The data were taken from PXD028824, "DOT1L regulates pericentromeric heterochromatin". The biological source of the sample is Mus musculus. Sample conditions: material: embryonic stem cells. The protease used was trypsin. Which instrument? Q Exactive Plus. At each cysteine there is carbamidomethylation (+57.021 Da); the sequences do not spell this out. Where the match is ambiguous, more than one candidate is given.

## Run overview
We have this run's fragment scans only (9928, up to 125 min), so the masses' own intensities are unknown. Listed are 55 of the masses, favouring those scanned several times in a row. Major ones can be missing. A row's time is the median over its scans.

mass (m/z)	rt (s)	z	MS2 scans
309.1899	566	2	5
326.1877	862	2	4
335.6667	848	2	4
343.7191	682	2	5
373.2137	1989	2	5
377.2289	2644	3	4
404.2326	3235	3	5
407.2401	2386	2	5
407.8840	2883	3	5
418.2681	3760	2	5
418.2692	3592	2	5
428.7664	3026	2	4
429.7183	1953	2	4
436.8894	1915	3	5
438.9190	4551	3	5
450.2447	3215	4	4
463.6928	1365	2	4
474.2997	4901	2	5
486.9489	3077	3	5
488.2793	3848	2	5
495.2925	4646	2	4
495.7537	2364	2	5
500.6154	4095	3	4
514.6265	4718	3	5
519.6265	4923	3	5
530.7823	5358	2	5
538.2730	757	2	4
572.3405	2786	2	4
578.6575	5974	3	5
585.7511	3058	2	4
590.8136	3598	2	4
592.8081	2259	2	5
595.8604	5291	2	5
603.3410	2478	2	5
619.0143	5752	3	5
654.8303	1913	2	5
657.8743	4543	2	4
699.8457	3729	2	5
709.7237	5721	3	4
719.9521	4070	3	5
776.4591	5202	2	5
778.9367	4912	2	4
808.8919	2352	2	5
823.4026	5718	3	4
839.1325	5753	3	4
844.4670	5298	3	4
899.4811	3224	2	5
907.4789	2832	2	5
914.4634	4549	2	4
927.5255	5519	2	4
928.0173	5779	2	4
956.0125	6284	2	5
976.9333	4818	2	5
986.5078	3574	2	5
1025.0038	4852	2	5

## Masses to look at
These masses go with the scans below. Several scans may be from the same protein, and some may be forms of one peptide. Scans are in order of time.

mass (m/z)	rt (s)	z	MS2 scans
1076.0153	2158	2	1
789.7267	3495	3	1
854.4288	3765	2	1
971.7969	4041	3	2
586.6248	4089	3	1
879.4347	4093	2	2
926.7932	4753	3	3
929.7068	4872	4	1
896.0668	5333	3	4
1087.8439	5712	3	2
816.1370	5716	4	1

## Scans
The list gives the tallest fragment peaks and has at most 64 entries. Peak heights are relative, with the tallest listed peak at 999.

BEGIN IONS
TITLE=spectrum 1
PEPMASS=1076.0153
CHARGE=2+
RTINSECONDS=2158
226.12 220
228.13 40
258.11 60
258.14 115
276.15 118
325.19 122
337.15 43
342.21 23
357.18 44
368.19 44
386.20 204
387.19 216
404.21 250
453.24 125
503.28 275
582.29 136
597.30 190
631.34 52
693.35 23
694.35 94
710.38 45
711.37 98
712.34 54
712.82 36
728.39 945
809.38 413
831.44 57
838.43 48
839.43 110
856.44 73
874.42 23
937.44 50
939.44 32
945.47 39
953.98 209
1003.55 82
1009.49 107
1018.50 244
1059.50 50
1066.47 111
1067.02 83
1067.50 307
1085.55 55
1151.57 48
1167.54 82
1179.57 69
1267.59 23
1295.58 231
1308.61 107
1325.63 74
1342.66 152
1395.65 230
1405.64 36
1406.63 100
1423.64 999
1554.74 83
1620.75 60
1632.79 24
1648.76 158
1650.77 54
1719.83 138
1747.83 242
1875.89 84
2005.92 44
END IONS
Peak assignments: y2+ +EK = 276.15, y3+ +Q = 404.21, y4+ +V = 503.28, y5+ +Q = 631.34, y6+ +P = 728.39, y7+ +Q = 856.44, y9+ +TQ = 1085.55, y11+ +QE = 1342.66, y13+ +PD = 1554.74, y16++ +PVR = 953.98, y17++ +E = 1018.50, b5+ = 597.30, b6+ +P = 694.35, b7+ +D = 809.38, b8+ +Q = 937.44, b9+ +E = 1066.47, b10+ +T = 1167.54, b11+ +Q = 1295.58, b12+ +Q = 1423.64, b14+ +PQ = 1648.76, b15+ +V = 1747.83, b15++ = 874.42, b16+ +Q = 1875.89, y2-H2O+ = 258.14, y3-H2O+ = 386.20, y3-NH3+ = 387.19, y6-H2O+ = 710.38, y6-NH3+ = 711.37, y7-H2O+ = 838.43, y7-NH3+ = 839.43, y11-NH3+ = 1325.63, y16-NH3++ = 945.47, y17-H2O++ = 1009.49, b12-H2O+ = 1405.64, b12-NH3+ = 1406.63, a11+ = 1267.59, a12+ = 1395.65, a14+ = 1620.75, a15+ = 1719.83, p-H2O++ = 1067.02, p-NH3++ = 1067.50, int. QP = 226.12, int. QV = 228.13, int. QE = 258.11, int. PQV = 325.19, int. VQE = 357.18, int. QPQV = 453.24, int. PQVQE = 582.29
Putative IDs: {"DEPVRPDQETQQPQVQEK": "99%"}

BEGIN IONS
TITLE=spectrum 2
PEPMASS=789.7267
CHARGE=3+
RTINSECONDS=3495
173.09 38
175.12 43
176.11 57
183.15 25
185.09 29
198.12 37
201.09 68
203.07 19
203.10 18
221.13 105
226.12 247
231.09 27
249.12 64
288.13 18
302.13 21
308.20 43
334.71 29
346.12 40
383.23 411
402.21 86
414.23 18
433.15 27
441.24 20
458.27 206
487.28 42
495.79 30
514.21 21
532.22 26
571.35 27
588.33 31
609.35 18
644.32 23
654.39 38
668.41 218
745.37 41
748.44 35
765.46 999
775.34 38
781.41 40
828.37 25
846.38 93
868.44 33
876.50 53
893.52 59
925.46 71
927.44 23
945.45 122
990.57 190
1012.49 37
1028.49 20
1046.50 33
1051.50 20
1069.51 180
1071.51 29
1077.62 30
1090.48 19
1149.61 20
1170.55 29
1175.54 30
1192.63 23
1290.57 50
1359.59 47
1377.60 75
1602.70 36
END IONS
Peak assignments: y1+ +R = 175.12, y4+ +PSV = 458.27, y5+ +L = 571.35, y6+ +P = 668.41, y6++ = 334.71, y7+ +P = 765.46, y7++ = 383.23, y8+ +Q = 893.52, y9+ +P = 990.57, y9++ = 495.79, y11+ +DS = 1192.63, b2+ +AE = 201.09, b3+ +T = 302.13, b5+ +TE = 532.22, b7+ +KD = 775.34, b8+ +A = 846.38, b9+ +V = 945.45, b10+ +T = 1046.50, b11+ +E = 1175.54, b12+ +D = 1290.57, b13+ +S = 1377.60, b15+ +PQ = 1602.70, y4-NH3+ = 441.24, y4-NH3++ = 221.13, y8-NH3+ = 876.50, y9-NH3++ = 487.28, b5-H2O+ = 514.21, b8-H2O+ = 828.37, b9-H2O+ = 927.44, b10-H2O+ = 1028.49, b13-H2O+ = 1359.59, a2+ = 173.09, int. SP = 185.09, int. PQ-CO = 198.12, int. DS = 203.07, int. TT = 203.10, int. PQ = 226.12, int. PPL = 308.20, int. TED = 346.12, int. KDAV = 414.23, int. TEDS = 433.15
Putative IDs: {"AETTEKDAVTEDSPQPPLPSVR": "99%"}

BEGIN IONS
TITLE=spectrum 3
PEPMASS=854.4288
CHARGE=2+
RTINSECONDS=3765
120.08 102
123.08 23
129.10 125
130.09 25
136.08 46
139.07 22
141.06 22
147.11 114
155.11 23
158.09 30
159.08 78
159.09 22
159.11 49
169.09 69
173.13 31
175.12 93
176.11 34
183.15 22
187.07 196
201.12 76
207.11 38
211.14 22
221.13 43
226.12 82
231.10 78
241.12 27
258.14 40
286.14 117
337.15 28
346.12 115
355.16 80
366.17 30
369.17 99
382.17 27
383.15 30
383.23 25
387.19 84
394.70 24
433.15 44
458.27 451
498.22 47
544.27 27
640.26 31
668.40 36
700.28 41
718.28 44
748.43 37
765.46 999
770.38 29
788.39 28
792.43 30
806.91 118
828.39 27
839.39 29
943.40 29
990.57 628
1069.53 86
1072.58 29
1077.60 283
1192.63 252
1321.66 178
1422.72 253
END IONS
Against scan 2, the neutral mass is about 659.32 Da lighter. Recurring here: scan 2's y1+, y4+, y6+, y7+, y9+ and y11+. Shifted by that mass: scan 2's b8+ to 187.07 (b2+ here), b9+ to 286.14 (b3+ here), b10+ to 387.19 (b4+ here), b13+ to 718.28 (b7+ here), b15+ to 943.40 (b9+ here).
Peak assignments: y1+ +R = 175.12, y4+ +PSV = 458.27, y6+ +PL = 668.40, y7+ +P = 765.46, y9+ +PQ = 990.57, y10+ +S = 1077.60, y11+ +D = 1192.63, y12+ +E = 1321.66, y13+ +T = 1422.72, b2+ +DA = 187.07, b3+ +V = 286.14, b4+ +T = 387.19, b7+ +EDS = 718.28, b9+ +PQ = 943.40, y1-NH3+ = 158.09, y7-NH3+ = 748.43, b4-H2O+ = 369.17, b5-H2O+ = 498.22, b7-H2O+ = 700.28, a2+ = 159.08, a3+ = 258.14, int. VT-CO = 173.13, int. PL-CO = 183.15, int. VT = 201.12, int. PL = 211.14, int. PQ = 226.12, int. TE = 231.10, int. TED = 346.12, int. TEDS = 433.15
Putative IDs: {"DAVTEDSPQPPLPSVR": "99%"}

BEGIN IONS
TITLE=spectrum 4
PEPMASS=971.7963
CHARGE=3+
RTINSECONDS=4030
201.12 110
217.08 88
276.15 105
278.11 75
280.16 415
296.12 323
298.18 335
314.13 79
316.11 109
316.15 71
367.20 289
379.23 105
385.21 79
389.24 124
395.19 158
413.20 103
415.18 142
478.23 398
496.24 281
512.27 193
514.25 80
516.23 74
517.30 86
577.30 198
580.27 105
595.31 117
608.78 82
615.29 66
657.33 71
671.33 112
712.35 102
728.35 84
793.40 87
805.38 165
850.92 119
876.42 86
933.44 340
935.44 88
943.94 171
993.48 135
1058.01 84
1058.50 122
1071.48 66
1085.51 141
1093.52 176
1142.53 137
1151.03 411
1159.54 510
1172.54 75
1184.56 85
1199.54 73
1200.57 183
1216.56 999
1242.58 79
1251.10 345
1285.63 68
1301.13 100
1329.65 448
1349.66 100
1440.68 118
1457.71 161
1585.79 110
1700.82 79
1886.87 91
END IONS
Peak assignments: y2+ +EK = 276.15, y3+ +L = 389.24, y4+ +Q = 517.30, y6+ +CQ = 805.38, y7+ +A = 876.42, y8+ +G = 933.44, y10+ +PE = 1159.54, y10++ = 580.27, y11+ +G = 1216.56, y11++ = 608.78, y12+ +L = 1329.65, y13+ +Q = 1457.71, y14+ +K = 1585.79, y14++ = 793.40, y15+ +D = 1700.82, y15++ = 850.92, y17+ +AD = 1886.87, y17++ = 943.94, y18++ +V = 993.48, y19++ +E = 1058.01, y20++ +A = 1093.52, y21++ +D = 1151.03, y22++ +V = 1200.57, y23++ +T = 1251.10, b2+ +ES = 217.08, b3+ +P = 314.13, b4+ +V = 413.20, b5+ +T = 514.25, b7+ +VD = 728.35, y11-NH3+ = 1199.54, y13-NH3+ = 1440.68, y17-NH3++ = 935.44, y23-NH3++ = 1242.58, b3-H2O+ = 296.12, b4-H2O+ = 395.19, b5-H2O+ = 496.24, b6-H2O+ = 595.31, a4+ = 385.21, int. VT = 201.12, int. PVT-H2O = 280.16, int. PVT = 298.18, int. DAE = 316.11, int. TVD = 316.15, int. VDAE = 415.18, int. PVTVD = 512.27, y19++ iso1 = 1058.50
Putative IDs: {"ESPVTVDAEVADDKQLGPEGACQQLEK": "99%"}

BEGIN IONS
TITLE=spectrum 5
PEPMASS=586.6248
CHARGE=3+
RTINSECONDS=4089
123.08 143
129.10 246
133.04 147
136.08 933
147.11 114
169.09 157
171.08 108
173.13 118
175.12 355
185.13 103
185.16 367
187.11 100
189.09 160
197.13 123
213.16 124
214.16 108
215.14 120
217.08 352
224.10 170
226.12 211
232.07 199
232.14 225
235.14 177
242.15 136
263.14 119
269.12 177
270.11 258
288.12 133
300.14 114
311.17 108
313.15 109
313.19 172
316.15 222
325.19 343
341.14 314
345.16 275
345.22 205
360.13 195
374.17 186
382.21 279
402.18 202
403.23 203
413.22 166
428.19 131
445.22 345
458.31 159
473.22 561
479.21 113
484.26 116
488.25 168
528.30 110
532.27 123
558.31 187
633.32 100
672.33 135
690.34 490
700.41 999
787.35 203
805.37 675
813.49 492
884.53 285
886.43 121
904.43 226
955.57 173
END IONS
Peak assignments: y1+ +R = 175.12, y3+ +VE = 403.23, y4+ +E = 532.27, y5+ +T = 633.32, y6+ +G = 690.34, y7+ +D = 805.37, y8+ +V = 904.43, b2+ +VI = 213.16, b5+ +TDV = 528.30, y6-H2O+ = 672.33, y7-H2O+ = 787.35, y8-H2O+ = 886.43, a2+ = 185.16, int. GTE-H2O = 270.11, int. GTE = 288.12, int. TDV = 316.15, int. TDVY = 479.21, Y immonium = 136.08
Putative IDs: {"VITDVYYVDGTEVER": "99%"}

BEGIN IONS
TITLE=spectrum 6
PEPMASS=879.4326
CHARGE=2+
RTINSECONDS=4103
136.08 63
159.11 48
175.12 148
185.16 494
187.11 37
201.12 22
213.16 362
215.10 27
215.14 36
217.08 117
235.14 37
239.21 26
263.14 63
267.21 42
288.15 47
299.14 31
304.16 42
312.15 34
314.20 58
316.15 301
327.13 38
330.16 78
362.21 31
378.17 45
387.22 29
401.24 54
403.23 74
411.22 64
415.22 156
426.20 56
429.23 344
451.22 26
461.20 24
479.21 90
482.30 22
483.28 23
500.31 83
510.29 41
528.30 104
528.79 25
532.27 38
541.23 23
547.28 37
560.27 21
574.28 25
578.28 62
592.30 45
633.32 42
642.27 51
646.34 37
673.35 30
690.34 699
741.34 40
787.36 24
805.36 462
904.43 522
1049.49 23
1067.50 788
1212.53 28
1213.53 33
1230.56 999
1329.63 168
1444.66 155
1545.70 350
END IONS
Same neutral mass as scan 5, in a different charge state and at about the same time. The peaks in common include scan 5's b5+, y1+, y3+, y4+, y5+, y6+, y7+ and y8+.
Peak assignments: y1+ +R = 175.12, y2+ +E = 304.16, y3+ +V = 403.23, y4+ +E = 532.27, y5+ +T = 633.32, y6+ +G = 690.34, y7+ +D = 805.36, y8+ +V = 904.43, y9+ +Y = 1067.50, y10+ +Y = 1230.56, y11+ +V = 1329.63, y12+ +D = 1444.66, y13+ +T = 1545.70, b2+ +VI = 213.16, b3+ +T = 314.20, b4+ +D = 429.23, b5+ +V = 528.30, y7-H2O+ = 787.36, y9-H2O+ = 1049.49, y10-NH3+ = 1213.53, b4-H2O+ = 411.22, b5-H2O+ = 510.29, a2+ = 185.16, a4+ = 401.24, a5+ = 500.31, int. DV-CO = 187.11, int. DV = 215.10, int. IT = 215.14, int. TD = 217.08, int. VY-CO = 235.14, int. VY = 263.14, int. YY-CO = 299.14, int. ITD-H2O = 312.15, int. TDV = 316.15, int. YY = 327.13, int. ITD = 330.16, int. DVY = 378.17, int. VYY = 426.20, int. TDVY = 479.21, int. DVYY = 541.23, Y immonium = 136.08
Putative IDs: {"VITDVYYVDGTEVER": "99%"}

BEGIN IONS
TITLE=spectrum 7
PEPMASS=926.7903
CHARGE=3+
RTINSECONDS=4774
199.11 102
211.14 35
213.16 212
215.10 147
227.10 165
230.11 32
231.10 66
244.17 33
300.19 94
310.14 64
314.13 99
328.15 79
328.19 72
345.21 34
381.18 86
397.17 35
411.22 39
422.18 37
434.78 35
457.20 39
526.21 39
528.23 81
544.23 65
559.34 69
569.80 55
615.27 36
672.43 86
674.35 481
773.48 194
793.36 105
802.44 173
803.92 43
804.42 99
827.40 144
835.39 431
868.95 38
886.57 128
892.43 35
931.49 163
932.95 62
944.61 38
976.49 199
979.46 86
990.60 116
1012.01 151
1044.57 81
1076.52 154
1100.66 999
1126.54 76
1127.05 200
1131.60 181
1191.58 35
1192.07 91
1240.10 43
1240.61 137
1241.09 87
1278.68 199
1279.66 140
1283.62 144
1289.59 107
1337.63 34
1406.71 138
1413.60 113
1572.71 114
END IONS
Peak assignments: y6+ = 674.35, y7+ +K = 802.44, y8+ +E = 931.49, y9+ +L = 1044.57, y10+ +S = 1131.60, y11+ +F = 1278.68, y12+ +Q = 1406.71, y14++ +SL = 803.92, y17++ +SEE = 976.49, y18++ +A = 1012.01, y19++ +E = 1076.52, y20++ +T = 1127.05, y21++ +E = 1191.58, y22++ +P = 1240.10, y23++ +S = 1283.62, b2+ +LV = 213.16, b3+ +S = 300.19, y4-NH3++ = 230.11, int. PET-H2O = 310.14, int. SPE = 314.13, int. PET = 328.15, int. PETEA = 528.23, int. PETEAS = 615.27
Putative IDs: {"LVSPETEASEESLQFSLEKPTTAER": "99%"}

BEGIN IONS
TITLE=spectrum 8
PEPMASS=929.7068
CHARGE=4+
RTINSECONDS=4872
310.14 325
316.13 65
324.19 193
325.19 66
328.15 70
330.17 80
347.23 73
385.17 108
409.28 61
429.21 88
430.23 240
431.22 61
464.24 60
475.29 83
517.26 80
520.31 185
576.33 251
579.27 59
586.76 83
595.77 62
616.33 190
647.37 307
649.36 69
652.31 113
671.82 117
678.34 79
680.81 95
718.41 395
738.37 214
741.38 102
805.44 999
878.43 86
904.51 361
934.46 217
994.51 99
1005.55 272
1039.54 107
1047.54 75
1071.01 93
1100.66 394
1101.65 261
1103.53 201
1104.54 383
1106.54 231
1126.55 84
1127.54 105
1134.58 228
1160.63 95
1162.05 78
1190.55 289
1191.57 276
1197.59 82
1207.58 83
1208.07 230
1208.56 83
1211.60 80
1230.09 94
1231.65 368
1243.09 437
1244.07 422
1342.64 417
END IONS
Peak assignments: y3+ +TVK = 347.23, y4+ +Q = 475.29, y5+ +T = 576.33, y6+ +A = 647.37, y6++ = 324.19, y7+ +A = 718.41, y8+ +S = 805.44, y9+ +V = 904.51, y10+ +T = 1005.55, y11+ +E = 1134.58, y12+ +P = 1231.65, y12++ = 616.33, b10+ = 1190.55, b10++ = 595.77, b11++ +I = 652.31, b12++ +G = 680.81, b19++ = 1071.01, b20++ +L = 1127.54, b21++ +C = 1207.58, b22++ +A = 1243.09, b10-H2O++ = 586.76, b12-H2O+ = 1342.64, b12-H2O++ = 671.82, int. PET-H2O = 310.14, int. PET = 328.15, int. ETV = 330.17, int. TQTV = 430.23, b21++ iso1 = 1208.07
Putative IDs: {"MLM[Oxidation]DRPTQSNIGIQTVDHSLCAPETVSAATQTVK": "45%", "M[Oxidation]LMDRPTQSNIGIQTVDHSLCAPETVSAATQTVK": "40%"}
The site of the modification is ambiguous.

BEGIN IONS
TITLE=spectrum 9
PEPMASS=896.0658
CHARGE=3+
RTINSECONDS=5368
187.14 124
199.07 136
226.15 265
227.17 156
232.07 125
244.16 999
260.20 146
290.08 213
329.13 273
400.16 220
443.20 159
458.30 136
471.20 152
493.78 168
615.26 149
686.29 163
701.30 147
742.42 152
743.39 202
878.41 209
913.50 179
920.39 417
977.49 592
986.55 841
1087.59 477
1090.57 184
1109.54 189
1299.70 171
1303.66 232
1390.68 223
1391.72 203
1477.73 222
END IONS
Peak assignments: y2+ +PK = 244.16, y4+ +TL = 458.30, y6+ +HF = 742.42, y8+ +PF = 986.55, y8++ = 493.78, y9+ +T = 1087.59, y11+ +SE = 1303.66, y12+ +S = 1390.68, y13+ +S = 1477.73, b4+ = 400.16, b5+ +A = 471.20, b7+ +SQ = 686.29, b9+ +SF = 920.39, y2-H2O+ = 226.15, a5+ = 443.20, int. AC = 232.07, int. CE = 290.08, int. PAC = 329.13, int. PFHFTL = 743.39
Putative IDs: {"APACASQSFCESSSETPFHFTLPK": "98%"}

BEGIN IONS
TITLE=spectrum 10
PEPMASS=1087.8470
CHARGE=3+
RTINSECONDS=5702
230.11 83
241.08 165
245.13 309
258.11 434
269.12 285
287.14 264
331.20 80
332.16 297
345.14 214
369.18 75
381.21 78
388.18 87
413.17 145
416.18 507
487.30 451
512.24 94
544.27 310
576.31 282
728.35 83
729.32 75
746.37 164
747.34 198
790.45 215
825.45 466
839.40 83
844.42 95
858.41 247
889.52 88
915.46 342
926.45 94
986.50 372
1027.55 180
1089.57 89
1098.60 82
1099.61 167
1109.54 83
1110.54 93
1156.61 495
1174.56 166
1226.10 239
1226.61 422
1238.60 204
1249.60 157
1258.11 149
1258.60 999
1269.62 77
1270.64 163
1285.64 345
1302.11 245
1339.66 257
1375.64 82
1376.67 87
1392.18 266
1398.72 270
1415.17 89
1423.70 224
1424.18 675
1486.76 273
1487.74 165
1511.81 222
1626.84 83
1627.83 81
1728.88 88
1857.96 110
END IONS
Peak assignments: y3+ +PSK = 331.20, y4+ +R = 487.30, y7+ +NQD = 844.42, y8+ +A = 915.46, y9+ +A = 986.50, y11+ +GL = 1156.61, y12+ +E = 1285.64, y13+ +L = 1398.72, y14+ +L = 1511.81, y15+ +D = 1626.84, y20++ = 1109.54, y23++ +PAE = 1258.11, y26++ +PFS = 1423.70, b3+ +ASQ = 287.14, b4+ +E = 416.18, b7+ +PFS = 747.34, y23-CH4SO++ = 1226.10, y23-NH3++ = 1249.60, y26-NH3++ = 1415.17, b3-H2O+ = 269.12, b7-H2O+ = 729.32, a4+ = 388.18, int. PFS = 332.16, int. SQE = 345.14, int. PAED = 413.17, int. PAEDV = 512.24, y23-CH4SO++ iso1 = 1226.61
Putative IDs: {"ASQEPFSPAEDVM[Oxidation]ETDLLEGLAANQDRPSK": "90%"}

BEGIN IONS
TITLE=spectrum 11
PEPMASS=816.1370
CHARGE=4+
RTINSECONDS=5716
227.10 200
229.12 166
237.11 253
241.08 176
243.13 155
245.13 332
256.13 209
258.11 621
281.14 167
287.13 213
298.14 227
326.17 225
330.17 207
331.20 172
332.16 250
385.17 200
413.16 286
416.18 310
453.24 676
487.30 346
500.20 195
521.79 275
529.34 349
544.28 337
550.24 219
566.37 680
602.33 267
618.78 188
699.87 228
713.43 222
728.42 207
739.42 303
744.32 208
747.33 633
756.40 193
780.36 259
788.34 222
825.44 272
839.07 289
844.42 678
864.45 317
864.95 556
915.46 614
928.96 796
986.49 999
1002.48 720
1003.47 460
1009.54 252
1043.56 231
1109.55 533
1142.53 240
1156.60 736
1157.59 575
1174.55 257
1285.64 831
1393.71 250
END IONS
Same neutral mass as scan 10, in a different charge state and at about the same time. Recurring here: that scan's y3+, y4+, y7+, y8+, y9+, y11+, y12+ and y20++.
Peak assignments: y3+ +PSK = 331.20, y4+ +R = 487.30, y5+ +D = 602.33, y7+ +NQ = 844.42, y8+ +A = 915.46, y9+ +A = 986.49, y11+ +GL = 1156.60, y12+ +E = 1285.64, y13++ +L = 699.87, y14++ +L = 756.40, y16++ +TD = 864.45, y17++ +E = 928.96, y18++ +M[Oxidation] = 1002.48, y20++ +DV = 1109.55, y23+++ +PAE = 839.07, b3+ +ASQ = 287.13, b4+ +E = 416.18, b7+ +PFS = 747.33, int. EP = 227.10, int. DL = 229.12, int. LE = 243.13, int. PF = 245.13, int. SPA = 256.13, int. QE = 258.11, int. PAE = 298.14, int. TDL = 330.17, int. PFS = 332.16, int. PAED = 413.16, y16++ iso1 = 864.95
Putative IDs: {"ASQEPFSPAEDVM[Oxidation]ETDLLEGLAANQDRPSK": "99%"}

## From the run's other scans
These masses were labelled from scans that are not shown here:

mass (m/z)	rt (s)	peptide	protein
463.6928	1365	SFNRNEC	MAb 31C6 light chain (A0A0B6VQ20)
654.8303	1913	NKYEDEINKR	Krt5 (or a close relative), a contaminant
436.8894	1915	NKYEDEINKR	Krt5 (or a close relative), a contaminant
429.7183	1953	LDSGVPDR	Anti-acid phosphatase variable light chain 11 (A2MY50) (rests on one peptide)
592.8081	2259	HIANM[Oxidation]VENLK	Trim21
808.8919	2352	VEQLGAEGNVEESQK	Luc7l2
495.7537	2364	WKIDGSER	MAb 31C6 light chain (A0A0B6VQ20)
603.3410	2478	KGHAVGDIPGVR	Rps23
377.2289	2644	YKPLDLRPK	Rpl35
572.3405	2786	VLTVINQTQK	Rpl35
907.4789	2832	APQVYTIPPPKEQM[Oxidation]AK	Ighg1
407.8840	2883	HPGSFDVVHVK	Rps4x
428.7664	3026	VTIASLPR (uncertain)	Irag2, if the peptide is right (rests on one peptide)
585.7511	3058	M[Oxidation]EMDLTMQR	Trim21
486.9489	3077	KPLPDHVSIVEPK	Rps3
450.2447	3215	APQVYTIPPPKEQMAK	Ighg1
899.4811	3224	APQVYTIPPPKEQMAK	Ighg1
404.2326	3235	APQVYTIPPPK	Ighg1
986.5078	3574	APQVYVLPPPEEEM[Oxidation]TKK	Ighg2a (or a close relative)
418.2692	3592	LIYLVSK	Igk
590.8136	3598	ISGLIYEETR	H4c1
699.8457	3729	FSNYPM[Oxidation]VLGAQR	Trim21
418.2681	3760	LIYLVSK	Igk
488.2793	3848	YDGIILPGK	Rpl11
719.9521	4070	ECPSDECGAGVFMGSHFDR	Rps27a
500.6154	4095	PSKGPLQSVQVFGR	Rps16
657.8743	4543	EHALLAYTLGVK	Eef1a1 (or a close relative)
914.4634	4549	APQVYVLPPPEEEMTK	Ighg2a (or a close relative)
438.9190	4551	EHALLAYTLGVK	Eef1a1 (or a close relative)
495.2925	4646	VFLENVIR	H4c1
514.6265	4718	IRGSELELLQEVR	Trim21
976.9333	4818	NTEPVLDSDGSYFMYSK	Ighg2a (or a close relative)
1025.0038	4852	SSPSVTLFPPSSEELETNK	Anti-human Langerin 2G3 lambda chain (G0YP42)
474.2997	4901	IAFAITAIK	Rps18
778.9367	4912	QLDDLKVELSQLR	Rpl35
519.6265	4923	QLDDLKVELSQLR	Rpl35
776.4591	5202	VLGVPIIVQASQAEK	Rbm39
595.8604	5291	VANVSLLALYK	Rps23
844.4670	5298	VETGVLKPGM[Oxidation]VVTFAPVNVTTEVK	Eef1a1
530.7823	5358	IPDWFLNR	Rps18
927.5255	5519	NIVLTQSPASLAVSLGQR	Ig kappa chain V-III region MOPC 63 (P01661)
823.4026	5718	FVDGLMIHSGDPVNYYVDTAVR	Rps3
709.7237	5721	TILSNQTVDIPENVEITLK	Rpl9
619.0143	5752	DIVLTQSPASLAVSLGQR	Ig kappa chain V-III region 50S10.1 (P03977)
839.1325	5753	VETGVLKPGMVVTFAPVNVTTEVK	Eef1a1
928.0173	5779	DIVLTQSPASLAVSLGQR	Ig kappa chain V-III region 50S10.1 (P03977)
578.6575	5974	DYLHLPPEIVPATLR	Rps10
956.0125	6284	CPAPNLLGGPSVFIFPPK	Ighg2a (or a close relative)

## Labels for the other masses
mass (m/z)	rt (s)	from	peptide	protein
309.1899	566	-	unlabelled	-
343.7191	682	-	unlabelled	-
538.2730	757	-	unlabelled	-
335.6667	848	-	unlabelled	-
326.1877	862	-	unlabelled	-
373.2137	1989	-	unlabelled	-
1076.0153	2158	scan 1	DEPVRPDQETQQPQVQEK	Tp53bp1
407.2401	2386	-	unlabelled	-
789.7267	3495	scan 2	AETTEKDAVTEDSPQPPLPSVR	Tp53bp1
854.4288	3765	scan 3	DAVTEDSPQPPLPSVR	Tp53bp1
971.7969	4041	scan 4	ESPVTVDAEVADDKQLGPEGACQQLEK	Tp53bp1
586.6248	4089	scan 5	VITDVYYVDGTEVER	Tp53bp1
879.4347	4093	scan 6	VITDVYYVDGTEVER	Tp53bp1
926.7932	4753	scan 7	LVSPETEASEESLQFSLEKPTTAER	Tp53bp1
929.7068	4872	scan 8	MLM[Oxidation]DRPTQSNIGIQTVDHSLCAPETVSAATQTVK (site uncertain)	Tp53bp1
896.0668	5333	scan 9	APACASQSFCESSSETPFHFTLPK	Tp53bp1
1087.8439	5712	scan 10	ASQEPFSPAEDVM[Oxidation]ETDLLEGLAANQDRPSK	Tp53bp1
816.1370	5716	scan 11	ASQEPFSPAEDVM[Oxidation]ETDLLEGLAANQDRPSK	Tp53bp1

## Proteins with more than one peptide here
- Scans 1, 2, 3, 4, 5, 6, 7, 8, 9, 10 and 11: 9 peptides of TP53-binding protein 1 (Tp53bp1, P70399). These scans cover residues 810-900, 981-1005, 1109-1172 and 1250-1264 of its 1969 residues.